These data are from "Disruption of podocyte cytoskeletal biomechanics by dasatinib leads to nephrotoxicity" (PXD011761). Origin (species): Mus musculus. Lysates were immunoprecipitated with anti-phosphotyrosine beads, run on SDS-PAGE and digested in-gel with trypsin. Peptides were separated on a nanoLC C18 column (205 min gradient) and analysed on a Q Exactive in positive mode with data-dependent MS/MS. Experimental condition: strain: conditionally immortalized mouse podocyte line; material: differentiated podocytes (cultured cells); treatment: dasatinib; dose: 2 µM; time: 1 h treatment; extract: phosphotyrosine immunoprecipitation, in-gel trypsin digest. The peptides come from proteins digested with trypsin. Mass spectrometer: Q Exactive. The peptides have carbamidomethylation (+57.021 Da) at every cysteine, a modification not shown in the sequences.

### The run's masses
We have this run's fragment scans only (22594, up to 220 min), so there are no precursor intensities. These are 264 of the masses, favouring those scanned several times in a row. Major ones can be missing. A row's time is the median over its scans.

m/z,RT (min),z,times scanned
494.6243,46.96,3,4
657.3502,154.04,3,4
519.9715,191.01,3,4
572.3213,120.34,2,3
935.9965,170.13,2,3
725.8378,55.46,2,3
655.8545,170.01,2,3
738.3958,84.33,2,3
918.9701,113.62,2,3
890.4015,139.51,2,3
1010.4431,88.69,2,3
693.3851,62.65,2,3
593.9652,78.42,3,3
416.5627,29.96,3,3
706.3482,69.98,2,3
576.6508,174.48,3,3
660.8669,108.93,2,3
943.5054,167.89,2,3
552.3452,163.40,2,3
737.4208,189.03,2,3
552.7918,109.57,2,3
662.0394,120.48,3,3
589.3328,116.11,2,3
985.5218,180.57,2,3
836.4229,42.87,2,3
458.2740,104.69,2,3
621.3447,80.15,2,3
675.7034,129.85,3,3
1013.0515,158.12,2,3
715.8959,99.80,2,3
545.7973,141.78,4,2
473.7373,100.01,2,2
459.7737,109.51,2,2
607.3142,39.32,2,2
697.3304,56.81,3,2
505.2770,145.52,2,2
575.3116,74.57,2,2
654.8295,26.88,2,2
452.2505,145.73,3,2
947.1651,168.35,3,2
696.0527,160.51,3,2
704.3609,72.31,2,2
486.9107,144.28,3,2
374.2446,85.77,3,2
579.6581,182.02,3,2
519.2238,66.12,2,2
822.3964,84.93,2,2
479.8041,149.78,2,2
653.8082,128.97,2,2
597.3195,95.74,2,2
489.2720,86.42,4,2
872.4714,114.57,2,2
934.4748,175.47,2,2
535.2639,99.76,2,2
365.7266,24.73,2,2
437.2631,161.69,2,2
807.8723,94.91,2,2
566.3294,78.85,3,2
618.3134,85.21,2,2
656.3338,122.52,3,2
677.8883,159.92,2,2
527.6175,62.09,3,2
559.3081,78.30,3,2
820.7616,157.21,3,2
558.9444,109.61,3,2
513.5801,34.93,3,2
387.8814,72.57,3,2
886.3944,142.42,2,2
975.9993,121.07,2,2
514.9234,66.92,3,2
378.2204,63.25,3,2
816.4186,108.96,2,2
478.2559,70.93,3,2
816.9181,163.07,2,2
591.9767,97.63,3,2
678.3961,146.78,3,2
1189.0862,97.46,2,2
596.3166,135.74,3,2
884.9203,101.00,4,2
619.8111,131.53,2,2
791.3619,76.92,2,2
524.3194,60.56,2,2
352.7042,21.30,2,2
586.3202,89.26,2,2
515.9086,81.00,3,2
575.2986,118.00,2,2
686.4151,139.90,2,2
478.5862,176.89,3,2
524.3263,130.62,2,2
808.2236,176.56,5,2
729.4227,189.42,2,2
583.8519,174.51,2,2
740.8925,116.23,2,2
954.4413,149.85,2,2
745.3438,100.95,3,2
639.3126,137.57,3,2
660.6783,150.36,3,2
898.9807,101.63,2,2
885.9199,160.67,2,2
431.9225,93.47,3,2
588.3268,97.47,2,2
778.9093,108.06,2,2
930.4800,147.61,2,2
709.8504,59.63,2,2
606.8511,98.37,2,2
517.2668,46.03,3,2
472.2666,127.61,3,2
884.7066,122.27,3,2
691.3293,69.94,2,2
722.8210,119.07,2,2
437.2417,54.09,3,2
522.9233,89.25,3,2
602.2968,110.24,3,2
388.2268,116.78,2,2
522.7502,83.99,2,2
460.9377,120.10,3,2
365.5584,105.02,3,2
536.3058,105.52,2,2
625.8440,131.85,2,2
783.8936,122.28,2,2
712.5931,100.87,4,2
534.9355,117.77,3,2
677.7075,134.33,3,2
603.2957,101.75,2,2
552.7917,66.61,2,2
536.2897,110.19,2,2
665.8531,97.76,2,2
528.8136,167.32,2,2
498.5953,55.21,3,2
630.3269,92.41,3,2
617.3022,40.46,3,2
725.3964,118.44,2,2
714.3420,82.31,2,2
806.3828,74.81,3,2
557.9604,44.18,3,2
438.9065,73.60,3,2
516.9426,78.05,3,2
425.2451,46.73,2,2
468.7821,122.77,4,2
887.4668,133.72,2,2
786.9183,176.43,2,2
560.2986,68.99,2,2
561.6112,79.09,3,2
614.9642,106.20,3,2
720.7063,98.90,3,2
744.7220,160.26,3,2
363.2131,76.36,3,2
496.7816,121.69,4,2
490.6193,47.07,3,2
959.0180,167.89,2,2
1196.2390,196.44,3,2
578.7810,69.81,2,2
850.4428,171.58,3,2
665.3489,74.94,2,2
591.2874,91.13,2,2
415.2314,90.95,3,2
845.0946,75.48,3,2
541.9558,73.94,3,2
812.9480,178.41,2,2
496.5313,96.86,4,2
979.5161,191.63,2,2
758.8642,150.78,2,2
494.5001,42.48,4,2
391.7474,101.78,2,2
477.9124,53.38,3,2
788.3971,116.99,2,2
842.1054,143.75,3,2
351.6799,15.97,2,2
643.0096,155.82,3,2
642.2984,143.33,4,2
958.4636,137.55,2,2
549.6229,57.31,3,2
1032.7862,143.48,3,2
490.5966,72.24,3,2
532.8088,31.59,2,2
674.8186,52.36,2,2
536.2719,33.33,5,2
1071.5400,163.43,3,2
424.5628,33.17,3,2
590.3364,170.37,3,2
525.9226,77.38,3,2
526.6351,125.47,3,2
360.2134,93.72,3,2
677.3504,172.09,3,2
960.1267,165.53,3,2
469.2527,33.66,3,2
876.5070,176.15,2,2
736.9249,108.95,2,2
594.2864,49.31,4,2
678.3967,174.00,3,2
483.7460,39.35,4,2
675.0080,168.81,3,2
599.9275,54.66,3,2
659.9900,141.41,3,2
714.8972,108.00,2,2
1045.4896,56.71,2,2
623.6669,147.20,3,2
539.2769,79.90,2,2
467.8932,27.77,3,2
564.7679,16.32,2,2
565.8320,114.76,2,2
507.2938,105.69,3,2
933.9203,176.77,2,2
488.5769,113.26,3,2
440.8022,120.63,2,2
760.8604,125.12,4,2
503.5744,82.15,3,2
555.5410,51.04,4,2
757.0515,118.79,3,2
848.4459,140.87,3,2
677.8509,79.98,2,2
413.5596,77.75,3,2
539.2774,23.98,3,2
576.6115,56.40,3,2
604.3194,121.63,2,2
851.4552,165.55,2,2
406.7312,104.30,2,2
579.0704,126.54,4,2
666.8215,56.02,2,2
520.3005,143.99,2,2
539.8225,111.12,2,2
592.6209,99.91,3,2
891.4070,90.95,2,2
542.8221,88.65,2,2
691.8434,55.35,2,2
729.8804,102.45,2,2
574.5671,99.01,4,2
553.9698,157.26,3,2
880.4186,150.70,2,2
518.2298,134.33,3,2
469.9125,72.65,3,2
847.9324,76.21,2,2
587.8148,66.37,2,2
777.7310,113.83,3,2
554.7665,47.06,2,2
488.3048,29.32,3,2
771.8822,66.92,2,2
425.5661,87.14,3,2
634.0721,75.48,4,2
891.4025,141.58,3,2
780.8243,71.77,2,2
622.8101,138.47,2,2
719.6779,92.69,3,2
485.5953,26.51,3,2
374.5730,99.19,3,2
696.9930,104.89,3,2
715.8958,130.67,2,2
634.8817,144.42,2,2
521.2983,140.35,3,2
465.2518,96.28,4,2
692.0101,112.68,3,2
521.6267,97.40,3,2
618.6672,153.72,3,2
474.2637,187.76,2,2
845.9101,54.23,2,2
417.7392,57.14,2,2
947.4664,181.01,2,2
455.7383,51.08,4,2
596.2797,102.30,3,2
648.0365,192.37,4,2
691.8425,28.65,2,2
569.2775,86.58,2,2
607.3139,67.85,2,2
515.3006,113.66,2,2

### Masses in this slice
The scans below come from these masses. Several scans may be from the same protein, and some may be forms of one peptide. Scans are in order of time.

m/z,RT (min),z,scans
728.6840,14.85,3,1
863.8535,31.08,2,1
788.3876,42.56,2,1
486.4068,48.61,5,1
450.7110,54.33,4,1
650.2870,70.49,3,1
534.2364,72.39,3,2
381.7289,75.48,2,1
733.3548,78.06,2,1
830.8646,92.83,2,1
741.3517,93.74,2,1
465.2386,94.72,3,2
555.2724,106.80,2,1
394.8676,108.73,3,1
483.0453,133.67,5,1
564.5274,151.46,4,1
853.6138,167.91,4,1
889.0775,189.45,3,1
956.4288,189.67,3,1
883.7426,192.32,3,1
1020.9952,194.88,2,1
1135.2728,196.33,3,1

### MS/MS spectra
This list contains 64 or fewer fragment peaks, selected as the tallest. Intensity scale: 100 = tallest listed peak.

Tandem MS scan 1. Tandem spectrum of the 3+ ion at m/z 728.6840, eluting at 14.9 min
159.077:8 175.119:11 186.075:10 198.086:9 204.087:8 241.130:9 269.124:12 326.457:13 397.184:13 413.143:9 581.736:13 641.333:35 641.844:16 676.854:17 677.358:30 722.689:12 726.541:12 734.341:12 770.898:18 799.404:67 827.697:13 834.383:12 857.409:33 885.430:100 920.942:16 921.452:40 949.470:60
Shortlist:
  GAGTGAGDGSTAPQELNNSRPAR (prob. 90%)
From: CUE domain-containing protein 1 (Cuedc1, Q8R3V6)
Interpreted peaks: 159.077 = internal-GT; 175.119 = y1; 269.124 = b4-H2O; 397.184 = b6-H2O; 641.333 = y11²⁺; 676.854 = y12²⁺; 722.689 = p-H2O³⁺; 770.898 = y14²⁺; 799.404 = y15²⁺; 885.430 = y17²⁺; 920.942 = y18²⁺; 949.470 = y19²⁺

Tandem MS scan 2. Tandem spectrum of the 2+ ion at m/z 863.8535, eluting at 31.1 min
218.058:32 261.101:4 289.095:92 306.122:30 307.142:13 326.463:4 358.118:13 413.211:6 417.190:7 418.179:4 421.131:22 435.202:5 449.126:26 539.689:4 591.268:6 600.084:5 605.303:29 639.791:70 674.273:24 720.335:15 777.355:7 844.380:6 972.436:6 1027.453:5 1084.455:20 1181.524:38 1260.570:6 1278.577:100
Shortlist:
  CGACPPGYSGN(deam)GIQCK (prob. 98%)
From: Thrombospondin-1 (Thbs1, P35441)
Interpreted peaks: 218.058 = b2; 261.101 = a3; 289.095 = b3; 307.142 = y2; 417.190 = y3-H2O; 418.179 = y3-NH3; 421.131 = a4; 435.202 = y3; 449.126 = b4; 591.268 = y11²⁺; 605.303 = y5; 639.791 = y12²⁺; 720.335 = y6; 777.355 = y7; 1027.453 = y9; 1084.455 = y10; 1181.524 = y11; 1260.570 = y12-H2O; 1278.577 = y12

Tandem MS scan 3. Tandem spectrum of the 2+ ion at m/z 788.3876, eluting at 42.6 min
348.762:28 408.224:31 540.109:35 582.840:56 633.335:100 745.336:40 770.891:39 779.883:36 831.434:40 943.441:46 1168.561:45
Shortlist:
  SRLCNNPTPQFGGK (prob. 60%)
From: Thrombospondin-1 (Thbs1, P35441), if the peptide is right
Interpreted peaks: 408.224 = y4; 633.335 = y6; 745.336 = b6; 831.434 = y8; 943.441 = b8; 1168.561 = b10

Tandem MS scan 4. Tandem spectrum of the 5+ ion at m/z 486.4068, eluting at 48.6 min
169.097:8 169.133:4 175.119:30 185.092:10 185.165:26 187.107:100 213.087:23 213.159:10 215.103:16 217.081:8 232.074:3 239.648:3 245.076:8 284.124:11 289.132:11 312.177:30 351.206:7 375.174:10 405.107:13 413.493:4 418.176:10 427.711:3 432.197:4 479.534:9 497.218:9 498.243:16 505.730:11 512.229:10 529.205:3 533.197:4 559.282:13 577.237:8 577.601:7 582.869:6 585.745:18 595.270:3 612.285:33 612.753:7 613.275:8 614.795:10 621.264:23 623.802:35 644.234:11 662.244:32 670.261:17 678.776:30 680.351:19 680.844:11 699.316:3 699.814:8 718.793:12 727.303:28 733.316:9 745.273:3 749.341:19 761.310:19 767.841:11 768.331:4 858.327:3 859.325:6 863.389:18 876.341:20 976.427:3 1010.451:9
Shortlist:
  DVDECKEVPDACFNHNGEHR (prob. 99%)
From: Thrombospondin-1 (Thbs1, P35441)
Interpreted peaks: 175.119 = y1; 185.092 = internal-PD-CO; 187.107 = a2; 213.087 = internal-PD; 215.103 = b2; 217.081 = internal-DE-CO; 232.074 = internal-AC; 245.076 = internal-DE; 284.124 = internal-PDA; 289.132 = internal-CK; 312.177 = y2; 375.174 = y6²⁺; 405.107 = internal-DEC; 418.176 = internal-ECK; 432.197 = y7²⁺; 497.218 = y8-NH3²⁺; 498.243 = y4; 505.730 = y8²⁺; 533.197 = internal-DECK; 577.237 = y9-NH3²⁺; 585.745 = y9²⁺; 612.285 = y5; 612.753 = y10-NH3²⁺; 621.264 = y10²⁺; 670.261 = y11-NH3²⁺; 678.776 = y11²⁺; 718.793 = y12-NH3²⁺; 727.303 = y12²⁺; 749.341 = y6; 768.331 = y13-NH3²⁺; 858.327 = b7-H2O; 863.389 = y7; 876.341 = b7; 1010.451 = y8

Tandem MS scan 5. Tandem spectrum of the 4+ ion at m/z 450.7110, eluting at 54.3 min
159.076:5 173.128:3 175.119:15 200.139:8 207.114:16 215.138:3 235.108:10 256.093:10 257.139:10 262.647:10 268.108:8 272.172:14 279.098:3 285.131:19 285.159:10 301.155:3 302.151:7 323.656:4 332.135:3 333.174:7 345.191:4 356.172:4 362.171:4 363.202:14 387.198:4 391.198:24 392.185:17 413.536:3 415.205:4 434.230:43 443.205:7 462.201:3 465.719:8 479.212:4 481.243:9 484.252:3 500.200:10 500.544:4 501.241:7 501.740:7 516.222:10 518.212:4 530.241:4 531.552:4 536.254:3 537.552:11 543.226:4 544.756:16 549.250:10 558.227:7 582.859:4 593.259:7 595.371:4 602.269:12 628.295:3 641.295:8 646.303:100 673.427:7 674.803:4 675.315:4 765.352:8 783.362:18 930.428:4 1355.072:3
Shortlist:
  AKYAYDSAFHPDTGEK (prob. 99%)
From: Sideroflexin-1 (Sfxn1, Q99JR1)
Interpreted peaks: 159.076 = internal-SA; 200.139 = b2; 207.114 = internal-YA-CO; 235.108 = internal-YA; 279.098 = internal-YD; 323.656 = y6²⁺; 333.174 = y3; 345.191 = b3-H2O; 356.172 = internal-AFH; 363.202 = b3; 392.185 = y7²⁺; 434.230 = y4; 443.205 = internal-SAFH; 465.719 = y8²⁺; 500.200 = internal-PDTGE; 501.241 = y9²⁺; 501.740 = y9²⁺ 13C; 544.756 = y10²⁺; 549.250 = y5; 593.259 = y11-H2O²⁺; 602.269 = y11²⁺; 628.295 = y6-H2O; 646.303 = y6; 674.803 = b12-H2O²⁺; 765.352 = y7-H2O; 783.362 = y7; 930.428 = y8

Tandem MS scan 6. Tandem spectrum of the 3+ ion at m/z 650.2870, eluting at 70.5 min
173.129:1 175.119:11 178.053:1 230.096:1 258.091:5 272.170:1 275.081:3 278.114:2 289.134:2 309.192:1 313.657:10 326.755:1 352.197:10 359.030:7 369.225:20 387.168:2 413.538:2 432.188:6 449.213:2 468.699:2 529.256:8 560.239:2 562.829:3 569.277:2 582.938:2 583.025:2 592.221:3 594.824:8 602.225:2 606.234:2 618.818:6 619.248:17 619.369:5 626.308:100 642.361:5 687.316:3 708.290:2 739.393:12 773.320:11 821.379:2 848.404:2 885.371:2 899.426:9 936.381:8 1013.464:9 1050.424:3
Shortlist:
  CKNTDPGYNCLPCPPR (prob. 99%)
From: Thrombospondin-1 (Thbs1, P35441)
Interpreted peaks: 175.119 = y1; 230.096 = internal-PC-CO; 258.091 = internal-PC; 272.170 = y2; 275.081 = internal-NC; 278.114 = internal-YN; 289.134 = b2; 313.657 = y5²⁺; 352.197 = y3-NH3; 369.225 = y3; 387.168 = b7²⁺; 432.188 = internal-PGYN; 468.699 = b8²⁺; 529.256 = y4; 592.221 = internal-PGYNC; 602.225 = b5-NH3; 619.248 = b5; 626.308 = y5; 739.393 = y6; 773.320 = b7; 899.426 = y7; 936.381 = b8; 1013.464 = y8; 1050.424 = b9

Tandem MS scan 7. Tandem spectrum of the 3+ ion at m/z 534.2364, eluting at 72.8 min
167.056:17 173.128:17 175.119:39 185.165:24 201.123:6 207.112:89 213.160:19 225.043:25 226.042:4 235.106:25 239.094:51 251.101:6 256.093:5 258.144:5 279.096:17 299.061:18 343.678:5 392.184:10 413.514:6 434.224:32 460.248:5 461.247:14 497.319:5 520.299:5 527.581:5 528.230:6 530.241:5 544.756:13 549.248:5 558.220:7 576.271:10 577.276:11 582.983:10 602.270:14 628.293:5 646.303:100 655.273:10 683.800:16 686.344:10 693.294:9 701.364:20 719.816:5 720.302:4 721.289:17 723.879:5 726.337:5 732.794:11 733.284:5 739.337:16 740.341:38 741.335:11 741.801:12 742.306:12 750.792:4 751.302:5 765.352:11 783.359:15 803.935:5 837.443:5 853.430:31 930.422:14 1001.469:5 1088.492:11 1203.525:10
Relative to scan 5, this peptide measures about 199.13 Da lighter. Recurring here: that scan's y4, y5, y6, y7, y7²⁺, y8, y10²⁺ and y11²⁺.
Shortlist:
  YAYDSAFHPDTGEK (prob. 99%)
From: Sideroflexin-1 (Sfxn1, Q99JR1)
Interpreted peaks: 207.112 = a2; 235.106 = b2; 251.101 = internal-YD-CO; 258.144 = y2-H2O; 279.096 = internal-YD; 392.184 = y7²⁺; 434.224 = y4; 528.230 = p-H2O³⁺; 544.756 = y10²⁺; 549.248 = y5; 602.270 = y11²⁺; 628.293 = y6-H2O; 646.303 = y6; 683.800 = y12²⁺; 765.352 = y7-H2O; 783.359 = y7; 930.422 = y8; 1001.469 = y9; 1088.492 = y10; 1203.525 = y11

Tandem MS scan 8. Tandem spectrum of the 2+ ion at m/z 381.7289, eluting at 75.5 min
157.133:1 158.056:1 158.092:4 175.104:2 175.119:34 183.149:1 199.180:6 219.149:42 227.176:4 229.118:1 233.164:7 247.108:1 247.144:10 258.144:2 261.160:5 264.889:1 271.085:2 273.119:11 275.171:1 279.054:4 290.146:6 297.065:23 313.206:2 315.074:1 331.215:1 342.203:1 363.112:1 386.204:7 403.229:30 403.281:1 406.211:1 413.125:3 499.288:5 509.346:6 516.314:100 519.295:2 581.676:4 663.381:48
Shortlist:
  VFAGLQK (prob. 70%)
From: Flavin-containing monooxygenase (Gm4846, B2RWH8), if the peptide is right
Interpreted peaks: 219.149 = a2; 247.144 = b2; 258.144 = y2-NH3; 275.171 = y2; 499.288 = y5-NH3; 516.314 = y5; 663.381 = y6

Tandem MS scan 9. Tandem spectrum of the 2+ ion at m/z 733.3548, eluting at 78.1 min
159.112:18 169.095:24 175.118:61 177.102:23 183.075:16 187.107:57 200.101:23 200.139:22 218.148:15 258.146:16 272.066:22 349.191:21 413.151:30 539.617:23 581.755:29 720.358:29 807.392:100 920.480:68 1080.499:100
Shortlist:
  VSAQCLSEIEMAK (prob. 99%)
From: Flotillin-1 (Flot1, O08917)
Interpreted peaks: 159.112 = a2; 169.095 = b2-H2O; 187.107 = b2; 200.101 = internal-AQ; 200.139 = y2-H2O; 218.148 = y2; 258.146 = b3; 349.191 = y3; 720.358 = y6; 807.392 = y7; 920.480 = y8; 1080.499 = y9

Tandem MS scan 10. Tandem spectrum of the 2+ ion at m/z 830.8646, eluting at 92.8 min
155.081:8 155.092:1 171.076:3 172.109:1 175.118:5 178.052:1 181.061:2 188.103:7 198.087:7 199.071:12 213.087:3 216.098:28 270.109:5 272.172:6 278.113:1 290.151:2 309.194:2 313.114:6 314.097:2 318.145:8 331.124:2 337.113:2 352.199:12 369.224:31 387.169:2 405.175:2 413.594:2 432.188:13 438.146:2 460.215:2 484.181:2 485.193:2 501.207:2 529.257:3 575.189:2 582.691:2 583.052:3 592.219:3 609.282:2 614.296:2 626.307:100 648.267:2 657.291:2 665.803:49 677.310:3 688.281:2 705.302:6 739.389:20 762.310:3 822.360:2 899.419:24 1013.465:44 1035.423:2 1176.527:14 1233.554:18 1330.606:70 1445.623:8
Relative to scan 6, the neutral mass is about 288.12 Da lighter. The peaks in common include that scan's y1, y2, y3, y4, y5, y6, y7 and y8. Moved by the same mass: scan 6's b5 to 331.124 (b3 here), b7 to 485.193 (b5 here), b8 to 648.267 (b6 here), b9 to 762.310 (b7 here).
Shortlist:
  NTDPGYNCLPCPPR (prob. 99%)
From: Thrombospondin-1 (Thbs1, P35441)
Interpreted peaks: 155.081 = internal-PG; 175.118 = y1; 188.103 = a2; 198.087 = b2-H2O; 199.071 = b2-NH3; 213.087 = internal-DP; 216.098 = b2; 270.109 = internal-DPG; 272.172 = y2; 278.113 = internal-YN; 313.114 = b3-H2O; 314.097 = b3-NH3; 318.145 = internal-PGY; 331.124 = b3; 352.199 = y3-NH3; 369.224 = y3; 432.188 = internal-PGYN; 438.146 = internal-YNC; 485.193 = b5; 529.257 = y4; 592.219 = internal-PGYNC; 609.282 = y5-NH3; 626.307 = y5; 648.267 = b6; 657.291 = y11-NH3²⁺; 665.803 = y11²⁺; 705.302 = internal-PGYNCL; 739.389 = y6; 762.310 = b7; 822.360 = p-NH3²⁺; 899.419 = y7; 1013.465 = y8; 1035.423 = b9; 1176.527 = y9; 1233.554 = y10; 1330.606 = y11; 1445.623 = y12

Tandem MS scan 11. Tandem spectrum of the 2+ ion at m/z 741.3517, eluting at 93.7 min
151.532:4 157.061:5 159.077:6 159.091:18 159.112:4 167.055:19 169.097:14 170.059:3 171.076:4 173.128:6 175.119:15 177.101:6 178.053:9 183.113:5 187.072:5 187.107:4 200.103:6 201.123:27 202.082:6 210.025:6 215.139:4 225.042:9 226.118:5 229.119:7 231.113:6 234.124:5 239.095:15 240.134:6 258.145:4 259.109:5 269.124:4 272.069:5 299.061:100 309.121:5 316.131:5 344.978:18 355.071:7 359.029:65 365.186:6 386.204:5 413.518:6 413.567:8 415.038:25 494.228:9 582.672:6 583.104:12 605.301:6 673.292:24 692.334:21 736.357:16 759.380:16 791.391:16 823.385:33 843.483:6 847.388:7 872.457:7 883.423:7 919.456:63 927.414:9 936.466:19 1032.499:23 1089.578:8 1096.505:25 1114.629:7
Compared with scan 9, the neutral mass is about 15.99 Da heavier. The peaks in common include that scan's b2 and b3. Shifted by that mass: that scan's y3 to 365.186, y6 to 736.357, y7 to 823.385, y8 to 936.466, y9 to 1096.505.
Shortlist:
  VSAQCLSEIEM(ox)AK (prob. 99%)
From: Flotillin-1 (Flot1, O08917)
Interpreted peaks: 159.112 = a2; 169.097 = b2-H2O; 187.107 = b2; 201.123 = y2-NH3; 240.134 = b3-H2O; 258.145 = b3; 365.186 = y3; 386.204 = b4; 494.228 = y4; 736.357 = y6; 823.385 = y7; 919.456 = y8-NH3; 936.466 = y8; 1032.499 = y9-CH4SO; 1096.505 = y9

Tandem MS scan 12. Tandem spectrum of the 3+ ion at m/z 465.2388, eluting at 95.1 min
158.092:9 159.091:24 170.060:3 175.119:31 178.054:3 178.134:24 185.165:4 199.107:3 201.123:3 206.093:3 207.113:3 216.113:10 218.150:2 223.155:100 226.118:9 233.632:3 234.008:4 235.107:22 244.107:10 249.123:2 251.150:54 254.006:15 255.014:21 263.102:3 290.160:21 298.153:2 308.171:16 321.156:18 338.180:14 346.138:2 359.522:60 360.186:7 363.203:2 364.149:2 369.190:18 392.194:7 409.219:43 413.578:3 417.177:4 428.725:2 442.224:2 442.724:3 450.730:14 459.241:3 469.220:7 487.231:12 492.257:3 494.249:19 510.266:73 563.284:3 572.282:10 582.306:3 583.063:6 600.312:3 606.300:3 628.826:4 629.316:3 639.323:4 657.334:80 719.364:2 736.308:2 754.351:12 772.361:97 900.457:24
Shortlist:
  HIGWKDFTAYR (prob. 99%)
From: Thrombospondin-1 (Thbs1, P35441)
Interpreted peaks: 158.092 = y1-NH3; 159.091 = imm W; 175.119 = y1; 207.113 = internal-AY-CO; 216.113 = internal-GW-CO; 223.155 = a2; 235.107 = internal-AY; 244.107 = internal-GW; 249.123 = internal-FT; 251.150 = b2; 263.102 = internal-DF; 290.160 = b3-H2O; 308.171 = b3; 321.156 = y2-NH3; 338.180 = y2; 346.138 = internal-DFT-H2O; 360.186 = b6-H2O²⁺; 364.149 = internal-DFT; 369.190 = b6²⁺; 392.194 = y3-NH3; 409.219 = y3; 442.724 = b7²⁺; 450.730 = y7²⁺; 487.231 = internal-GWKD; 492.257 = y4-H2O; 494.249 = b4; 510.266 = y4; 572.282 = y9²⁺; 628.826 = y10²⁺; 639.323 = y5-H2O; 657.334 = y5; 719.364 = b6-H2O; 754.351 = y6-H2O; 772.361 = y6; 900.457 = y7

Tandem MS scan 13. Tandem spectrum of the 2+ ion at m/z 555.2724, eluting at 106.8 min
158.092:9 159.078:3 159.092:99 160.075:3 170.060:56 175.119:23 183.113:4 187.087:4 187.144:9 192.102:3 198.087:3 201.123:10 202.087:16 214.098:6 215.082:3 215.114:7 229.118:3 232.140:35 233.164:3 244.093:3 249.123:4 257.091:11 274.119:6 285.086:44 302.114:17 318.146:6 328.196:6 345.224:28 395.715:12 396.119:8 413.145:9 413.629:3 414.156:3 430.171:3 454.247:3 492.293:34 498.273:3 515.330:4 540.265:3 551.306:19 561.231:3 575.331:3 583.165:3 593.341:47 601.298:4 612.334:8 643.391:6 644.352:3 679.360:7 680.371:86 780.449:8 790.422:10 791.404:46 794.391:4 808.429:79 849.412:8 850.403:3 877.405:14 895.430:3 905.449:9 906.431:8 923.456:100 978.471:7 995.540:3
Shortlist:
  WDQSTFIGR (prob. 50%)
  WDQSTFLGR (prob. 50%)
These differ only by I and L, which have the same mass.
From: Sideroflexin-1 (Sfxn1, Q99JR1) (or a close relative)
Interpreted peaks, assuming the first: 158.092 = y1-NH3; 159.092 = imm W; 175.119 = y1; 215.114 = y2-NH3; 232.140 = y2; 244.093 = internal-DQ; 249.123 = internal-TF; 274.119 = a2; 302.114 = b2; 328.196 = y3-NH3; 345.224 = y3; 395.715 = y7-H2O²⁺; 413.145 = b3-NH3; 430.171 = b3; 492.293 = y4; 575.331 = y5-H2O; 593.341 = y5; 680.371 = y6; 790.422 = y7-H2O; 791.404 = y7-NH3; 808.429 = y7; 905.449 = y8-H2O; 906.431 = y8-NH3; 923.456 = y8
Apparently also in the isolation window: VSREEFEWVYTDQPHAAR (4+), giving 551.306 = y5; 601.298 = b5; 679.360 = y6; 794.391 = y7; 877.405 = b7

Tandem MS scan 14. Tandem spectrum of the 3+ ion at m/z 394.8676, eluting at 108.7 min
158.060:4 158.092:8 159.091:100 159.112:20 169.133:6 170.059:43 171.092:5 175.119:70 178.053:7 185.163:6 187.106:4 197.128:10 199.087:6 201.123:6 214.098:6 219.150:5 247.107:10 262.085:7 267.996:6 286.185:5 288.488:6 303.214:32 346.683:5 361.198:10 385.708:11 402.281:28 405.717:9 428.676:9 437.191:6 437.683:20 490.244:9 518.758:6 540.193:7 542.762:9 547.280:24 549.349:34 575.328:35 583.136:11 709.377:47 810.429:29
Shortlist:
  WWTCFVKR (prob. 99%)
From: Actin-related protein 2/3 complex subunit 3 (Arpc3, Q9JM76)
Interpreted peaks: 158.092 = y1-NH3; 159.091 = imm W; 175.119 = y1; 262.085 = internal-TC; 286.185 = y2-NH3; 303.214 = y2; 346.683 = y5-NH3²⁺; 402.281 = y3; 405.717 = y6²⁺; 490.244 = y7-NH3²⁺; 549.349 = y4; 709.377 = y5; 810.429 = y6

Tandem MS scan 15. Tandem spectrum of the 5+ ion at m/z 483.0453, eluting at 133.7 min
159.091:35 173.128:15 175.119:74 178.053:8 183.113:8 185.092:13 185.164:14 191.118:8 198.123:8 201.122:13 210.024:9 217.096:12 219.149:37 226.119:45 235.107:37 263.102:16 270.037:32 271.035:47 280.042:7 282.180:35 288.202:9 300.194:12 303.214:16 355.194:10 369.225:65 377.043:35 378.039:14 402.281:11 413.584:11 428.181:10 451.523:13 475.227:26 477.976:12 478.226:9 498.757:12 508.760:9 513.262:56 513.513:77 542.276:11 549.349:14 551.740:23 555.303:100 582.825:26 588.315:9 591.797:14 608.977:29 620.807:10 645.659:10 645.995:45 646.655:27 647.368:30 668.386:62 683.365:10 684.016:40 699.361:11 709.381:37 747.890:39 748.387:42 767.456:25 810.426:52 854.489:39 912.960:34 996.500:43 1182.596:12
Compared with scan 14, the neutral mass is about 1228.61 Da heavier. Shared peaks include that scan's y1, y2, y3, y4, y5 and y6.
Shortlist:
  VFDPQSDKPSKWWTCFVKR (prob. 99%)
From: Actin-related protein 2/3 complex subunit 3 (Arpc3, Q9JM76)
Interpreted peaks: 159.091 = imm W; 175.119 = y1; 219.149 = a2; 303.214 = y2; 355.194 = y5²⁺; 402.281 = y3; 498.757 = y7²⁺; 549.349 = y4; 591.797 = y8²⁺; 608.977 = y14³⁺; 684.016 = y16³⁺; 699.361 = y10²⁺; 709.381 = y5; 747.890 = y11²⁺; 748.387 = y11²⁺ 13C; 810.426 = y6; 912.960 = y14²⁺; 996.500 = y7; 1182.596 = y8

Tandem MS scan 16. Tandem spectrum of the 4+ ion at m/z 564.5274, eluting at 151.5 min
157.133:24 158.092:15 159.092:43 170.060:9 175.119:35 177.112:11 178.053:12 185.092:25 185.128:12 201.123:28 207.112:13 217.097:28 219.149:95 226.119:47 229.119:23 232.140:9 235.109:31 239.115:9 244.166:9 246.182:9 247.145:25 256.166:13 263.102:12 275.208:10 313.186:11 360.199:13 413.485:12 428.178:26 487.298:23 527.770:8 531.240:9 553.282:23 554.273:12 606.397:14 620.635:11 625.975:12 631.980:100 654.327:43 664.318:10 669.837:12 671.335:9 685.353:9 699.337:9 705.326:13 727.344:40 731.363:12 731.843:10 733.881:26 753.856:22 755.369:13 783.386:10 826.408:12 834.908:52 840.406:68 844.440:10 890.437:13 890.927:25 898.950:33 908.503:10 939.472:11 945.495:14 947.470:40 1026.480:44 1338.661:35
Compared with scan 15, this peptide measures about 156.11 Da lighter. Moved by the same mass, divided by the ion's charge: scan 15's y5 to 553.282 (y4 here), y6 to 654.327 (y5 here), y7 to 840.406 (y6 here), y8 to 1026.480 (y7 here), y11²⁺ to 669.837 (y10²⁺ here).
Shortlist:
  VFDPQSDKPSKWWTCFVK (prob. 99%)
From: Actin-related protein 2/3 complex subunit 3 (Arpc3, Q9JM76)
Interpreted peaks: 159.092 = imm W; 185.092 = internal-PS; 219.149 = a2; 226.119 = internal-PQ; 235.109 = internal-FD-CO; 246.182 = y2; 247.145 = b2; 263.102 = internal-FD; 313.186 = internal-KPS; 428.178 = internal-DPQS; 553.282 = y4; 631.980 = y15³⁺; 654.327 = y5; 669.837 = y10²⁺; 699.337 = b12-H2O²⁺; 733.881 = y11²⁺; 826.408 = y13-NH3²⁺; 834.908 = y13²⁺; 840.406 = y6; 890.437 = y14-NH3²⁺; 898.950 = y14²⁺; 947.470 = y15²⁺; 1026.480 = y7; 1338.661 = y10

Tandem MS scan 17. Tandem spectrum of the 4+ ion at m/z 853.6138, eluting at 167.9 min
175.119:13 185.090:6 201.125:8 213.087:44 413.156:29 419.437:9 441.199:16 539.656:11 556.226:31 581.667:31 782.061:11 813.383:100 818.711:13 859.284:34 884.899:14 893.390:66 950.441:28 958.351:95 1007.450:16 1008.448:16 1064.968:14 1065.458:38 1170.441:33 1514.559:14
Shortlist:
  DDFDHDNVPDIDDICPENFDISETDFRR (prob. 90%)
From: Thrombospondin-1 (Thbs1, P35441)
Interpreted peaks: 175.119 = y1; 185.090 = internal-PD-CO; 201.125 = internal-IS; 213.087 = internal-PD; 441.199 = internal-PDID; 556.226 = internal-PDIDD; 813.383 = y13²⁺; 818.711 = y20³⁺; 859.284 = b7; 884.899 = y14-NH3²⁺; 893.390 = y14²⁺; 958.351 = b8; 1007.450 = y16²⁺; 1064.968 = y17²⁺; 1170.441 = b10

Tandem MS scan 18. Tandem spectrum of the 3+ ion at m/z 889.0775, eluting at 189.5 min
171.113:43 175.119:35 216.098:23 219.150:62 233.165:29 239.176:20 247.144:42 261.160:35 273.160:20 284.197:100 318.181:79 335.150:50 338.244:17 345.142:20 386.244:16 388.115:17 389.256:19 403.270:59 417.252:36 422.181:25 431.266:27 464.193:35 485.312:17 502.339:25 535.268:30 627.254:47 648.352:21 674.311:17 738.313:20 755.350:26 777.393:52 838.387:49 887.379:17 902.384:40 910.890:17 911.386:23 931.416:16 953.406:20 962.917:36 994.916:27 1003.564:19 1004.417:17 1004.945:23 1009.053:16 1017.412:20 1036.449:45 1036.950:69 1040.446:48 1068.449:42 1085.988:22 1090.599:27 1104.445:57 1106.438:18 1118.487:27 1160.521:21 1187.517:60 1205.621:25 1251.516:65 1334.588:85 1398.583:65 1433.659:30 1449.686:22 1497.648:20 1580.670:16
Shortlist:
  LGLFVFSQEM(ox)VFFSDM(ox)KYECR (prob. 99%)
From: Thrombospondin-1 (Thbs1, P35441)
Interpreted peaks: 171.113 = b2; 175.119 = y1; 284.197 = b3; 318.181 = internal-GLF; 335.150 = y2; 345.142 = internal-SQE; 403.270 = a4; 417.252 = internal-GLFV; 431.266 = b4; 464.193 = y3; 627.254 = y4; 755.350 = y5; 838.387 = y6-CH4SO; 902.384 = y6; 962.917 = y15-CH4SO²⁺; 994.916 = y15²⁺; 1017.412 = y7; 1036.449 = y16-CH4SO²⁺; 1036.950 = y16-CH4SO²⁺ 13C; 1040.446 = y8-CH4SO; 1068.449 = y16²⁺; 1104.445 = y8; 1187.517 = y9-CH4SO; 1251.516 = y9; 1334.588 = y10-CH4SO; 1398.583 = y10; 1433.659 = y11-CH4SO; 1497.648 = y11

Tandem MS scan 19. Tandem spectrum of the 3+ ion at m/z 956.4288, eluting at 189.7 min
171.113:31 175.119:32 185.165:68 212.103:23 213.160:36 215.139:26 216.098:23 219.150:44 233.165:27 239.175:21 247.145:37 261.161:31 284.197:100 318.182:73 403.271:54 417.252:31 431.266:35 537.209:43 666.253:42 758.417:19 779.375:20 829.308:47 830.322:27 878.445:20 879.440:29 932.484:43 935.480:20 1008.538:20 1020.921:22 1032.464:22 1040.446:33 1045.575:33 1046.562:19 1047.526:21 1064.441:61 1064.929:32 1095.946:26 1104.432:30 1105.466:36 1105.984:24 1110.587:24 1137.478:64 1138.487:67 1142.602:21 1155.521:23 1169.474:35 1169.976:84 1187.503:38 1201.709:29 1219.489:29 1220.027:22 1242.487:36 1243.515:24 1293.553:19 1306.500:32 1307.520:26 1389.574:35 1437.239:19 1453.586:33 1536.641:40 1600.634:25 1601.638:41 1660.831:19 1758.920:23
Relative to scan 18, this peptide measures about 202.05 Da heavier. The peaks in common include scan 18's b2, b3 and b4. Shifted by that mass: scan 18's y2 to 537.209 (y4 here), y3 to 666.253 (y5 here), y4 to 829.308 (y6 here), y6 to 1104.432 (y8 here), y7 to 1219.489 (y9 here).
Shortlist:
  LGLFVFSQEM(ox)VFFSDM(ox)KYECRDS (prob. 99%)
From: Thrombospondin-1 (Thbs1, P35441)
Interpreted peaks: 171.113 = b2; 284.197 = b3; 318.182 = internal-GLF; 403.271 = a4; 417.252 = internal-GLFV; 431.266 = b4; 537.209 = y4; 666.253 = y5; 829.308 = y6; 1040.446 = y8-CH4SO; 1095.946 = y17²⁺; 1104.432 = y8; 1137.478 = y18-CH4SO²⁺; 1169.474 = y18²⁺; 1169.976 = y18²⁺ 13C; 1219.489 = y9; 1306.500 = y10; 1389.574 = y11-CH4SO; 1453.586 = y11; 1536.641 = y12-CH4SO; 1600.634 = y12; 1601.638 = y12 13C

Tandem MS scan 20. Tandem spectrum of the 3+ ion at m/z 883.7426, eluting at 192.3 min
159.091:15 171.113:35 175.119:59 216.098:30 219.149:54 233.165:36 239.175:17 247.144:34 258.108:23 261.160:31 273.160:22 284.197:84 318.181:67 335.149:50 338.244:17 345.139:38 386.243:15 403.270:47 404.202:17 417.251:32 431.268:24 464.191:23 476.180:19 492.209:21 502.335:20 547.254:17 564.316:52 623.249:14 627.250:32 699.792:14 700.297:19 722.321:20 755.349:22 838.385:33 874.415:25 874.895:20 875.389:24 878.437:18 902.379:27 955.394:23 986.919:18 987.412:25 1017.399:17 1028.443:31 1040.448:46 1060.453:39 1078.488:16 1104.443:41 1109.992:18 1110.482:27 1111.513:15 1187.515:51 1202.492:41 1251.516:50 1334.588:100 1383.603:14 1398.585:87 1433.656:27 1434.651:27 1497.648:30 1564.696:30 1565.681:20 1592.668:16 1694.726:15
Against scan 18, this peptide measures about 16.00 Da lighter. Shared peaks include scan 18's y4, y5, y6, y7, y8, y9, y10 and y11. Moved by the same mass, divided by the ion's charge: scan 18's y15²⁺ to 986.919, y16²⁺ to 1060.453.
Shortlist:
  LGLFVFSQEMVFFSDM(ox)KYECR (prob. 99%)
From: Thrombospondin-1 (Thbs1, P35441)
Interpreted peaks: 171.113 = b2; 175.119 = y1; 284.197 = b3; 318.181 = internal-GLF; 335.149 = y2; 345.139 = internal-SQE; 403.270 = a4; 417.251 = internal-GLFV; 431.268 = b4; 464.191 = y3; 476.180 = internal-SQEM; 492.209 = internal-FSQE; 627.250 = y4; 699.792 = y10²⁺; 700.297 = y10²⁺ 13C; 755.349 = y5; 838.385 = y6-CH4SO; 902.379 = y6; 986.919 = y15²⁺; 1017.399 = y7; 1040.448 = y8-CH4SO; 1060.453 = y16²⁺; 1104.443 = y8; 1109.992 = y17²⁺; 1187.515 = y9-CH4SO; 1251.516 = y9; 1334.588 = y10-CH4SO; 1398.585 = y10; 1433.656 = y11-CH4SO; 1434.651 = y11-CH4SO 13C; 1497.648 = y11; 1564.696 = y12-CH4SO

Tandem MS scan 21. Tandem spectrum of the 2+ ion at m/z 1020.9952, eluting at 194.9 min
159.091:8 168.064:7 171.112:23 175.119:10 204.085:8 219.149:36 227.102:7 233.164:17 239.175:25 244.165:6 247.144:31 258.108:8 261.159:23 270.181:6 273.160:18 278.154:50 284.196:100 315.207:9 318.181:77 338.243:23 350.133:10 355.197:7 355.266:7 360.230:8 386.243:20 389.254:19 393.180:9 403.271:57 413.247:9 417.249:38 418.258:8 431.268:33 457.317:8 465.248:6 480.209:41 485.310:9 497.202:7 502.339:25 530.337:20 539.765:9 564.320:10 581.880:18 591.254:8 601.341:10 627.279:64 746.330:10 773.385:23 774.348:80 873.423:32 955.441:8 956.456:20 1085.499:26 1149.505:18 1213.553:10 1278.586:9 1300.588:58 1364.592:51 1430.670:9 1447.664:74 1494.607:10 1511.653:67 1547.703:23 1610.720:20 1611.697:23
Relative to scan 20, the neutral mass is about 608.23 Da lighter. Recurring here: that scan's b2, b3 and b4.
Shortlist:
  LGLFVFSQEM(ox)VFFSDMK (prob. 99%)
From: Thrombospondin-1 (Thbs1, P35441)
Interpreted peaks: 171.112 = b2; 219.149 = internal-FV-CO; 233.164 = internal-LF-CO; 247.144 = internal-FV; 258.108 = internal-QE; 261.159 = internal-LF; 278.154 = y2; 284.196 = b3; 318.181 = internal-GLF; 350.133 = internal-FSD; 360.230 = internal-LFV; 393.180 = y3; 403.271 = a4; 413.247 = b4-H2O; 417.249 = internal-GLFV; 431.268 = b4; 480.209 = y4; 497.202 = internal-FFSD; 502.339 = a5; 530.337 = b5; 627.279 = y5; 774.348 = y6; 873.423 = y7; 955.441 = y16-H2O²⁺; 956.456 = y8-CH4SO; 1085.499 = y9-CH4SO; 1149.505 = y9; 1213.553 = y10-CH4SO; 1300.588 = y11-CH4SO; 1364.592 = y11; 1447.664 = y12-CH4SO; 1494.607 = y12-NH3; 1511.653 = y12; 1610.720 = y13

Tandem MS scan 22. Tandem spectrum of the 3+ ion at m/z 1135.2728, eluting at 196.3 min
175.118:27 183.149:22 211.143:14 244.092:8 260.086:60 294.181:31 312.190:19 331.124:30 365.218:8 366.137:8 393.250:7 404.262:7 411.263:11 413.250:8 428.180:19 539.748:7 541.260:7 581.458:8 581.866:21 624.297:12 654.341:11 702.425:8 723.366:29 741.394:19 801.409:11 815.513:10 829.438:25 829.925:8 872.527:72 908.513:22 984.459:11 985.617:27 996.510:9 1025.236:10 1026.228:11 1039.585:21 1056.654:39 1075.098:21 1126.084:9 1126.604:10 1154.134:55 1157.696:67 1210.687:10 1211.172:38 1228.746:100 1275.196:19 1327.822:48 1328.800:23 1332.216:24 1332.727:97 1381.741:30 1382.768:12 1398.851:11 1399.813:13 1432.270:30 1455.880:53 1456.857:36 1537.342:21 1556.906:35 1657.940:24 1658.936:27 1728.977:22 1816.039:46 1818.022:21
Shortlist:
  SGDAPLTVNELGTAYVSATTGAVATALGLNALTKR (prob. 99%)
From: Sideroflexin-1 (Sfxn1, Q99JR1)
Interpreted peaks: 175.118 = y1; 183.149 = internal-PL-CO; 211.143 = internal-PL; 244.092 = internal-NE; 260.086 = b3; 294.181 = internal-PLT-H2O; 312.190 = internal-PLT; 331.124 = b4; 404.262 = y3; 428.180 = b5; 541.260 = b6; 624.297 = b7-H2O; 654.341 = internal-PLTVNE; 702.425 = y6; 723.366 = b8-H2O; 815.513 = y7; 872.527 = y8; 908.513 = y19²⁺; 984.459 = b10; 985.617 = y9; 1039.585 = y21²⁺; 1056.654 = y10; 1075.098 = y22²⁺; 1154.134 = y24²⁺; 1157.696 = y11; 1210.687 = y25²⁺; 1228.746 = y12; 1275.196 = y26²⁺; 1327.822 = y13; 1332.216 = y27²⁺; 1381.741 = y28²⁺; 1398.851 = y14; 1432.270 = y29²⁺; 1455.880 = y15; 1537.342 = y31²⁺; 1556.906 = y16; 1657.940 = y17; 1658.936 = y17 13C; 1728.977 = y18; 1816.039 = y19

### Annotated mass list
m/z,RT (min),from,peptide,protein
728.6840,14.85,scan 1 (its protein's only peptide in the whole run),GAGTGAGDGSTAPQELNNSRPAR,Cuedc1 (rests on one peptide)
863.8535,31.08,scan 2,CGACPPGYSGN(deam)GIQCK,Thbs1
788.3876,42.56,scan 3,SRLCNNPTPQFGGK (uncertain),"Thbs1, if the peptide is right"
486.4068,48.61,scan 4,DVDECKEVPDACFNHNGEHR,Thbs1
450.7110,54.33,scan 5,AKYAYDSAFHPDTGEK,Sfxn1
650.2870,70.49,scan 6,CKNTDPGYNCLPCPPR,Thbs1
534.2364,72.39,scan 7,YAYDSAFHPDTGEK,Sfxn1
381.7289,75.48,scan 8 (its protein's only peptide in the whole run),VFAGLQK (uncertain),"Flavin-containing monooxygenase (B2RWH8), if the peptide is right (rests on one peptide)"
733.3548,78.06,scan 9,VSAQCLSEIEMAK,Flot1
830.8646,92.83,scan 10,NTDPGYNCLPCPPR,Thbs1
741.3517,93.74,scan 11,VSAQCLSEIEM(ox)AK,Flot1
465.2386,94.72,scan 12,HIGWKDFTAYR,Thbs1
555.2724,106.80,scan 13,WDQSTFIGR (I or L uncertain),Sfxn1 (or a close relative)
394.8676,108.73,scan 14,WWTCFVKR,Arpc3
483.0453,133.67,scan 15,VFDPQSDKPSKWWTCFVKR,Arpc3
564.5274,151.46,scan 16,VFDPQSDKPSKWWTCFVK,Arpc3
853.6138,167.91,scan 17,DDFDHDNVPDIDDICPENFDISETDFRR,Thbs1
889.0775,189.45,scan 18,LGLFVFSQEM(ox)VFFSDM(ox)KYECR,Thbs1
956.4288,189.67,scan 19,LGLFVFSQEM(ox)VFFSDM(ox)KYECRDS,Thbs1
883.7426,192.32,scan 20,LGLFVFSQEMVFFSDM(ox)KYECR,Thbs1
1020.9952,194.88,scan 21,LGLFVFSQEM(ox)VFFSDMK,Thbs1
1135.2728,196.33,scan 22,SGDAPLTVNELGTAYVSATTGAVATALGLNALTKR,Sfxn1

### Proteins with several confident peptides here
- Scans 2, 4, 6, 10, 12, 17, 18, 19, 20 and 21: 9 peptides of Thrombospondin-1 (Thbs1, P35441). These scans cover residues 572-623, 932-959, 1099-1109 and 1148-1170 of its 1170 residues. Scan 3 may belong here too.
- Scans 5, 7, 13 and 22: 4 peptides of Sideroflexin-1 (Sfxn1, Q99JR1). These scans cover residues 16-24, 71-86 and 137-171 of its 322 residues. 1 of the peptides could also come from a close relative.
- Scans 14, 15 and 16: 3 peptides of Actin-related protein 2/3 complex subunit 3 (Arpc3, Q9JM76). These scans cover residues 148-166 of its 178 residues.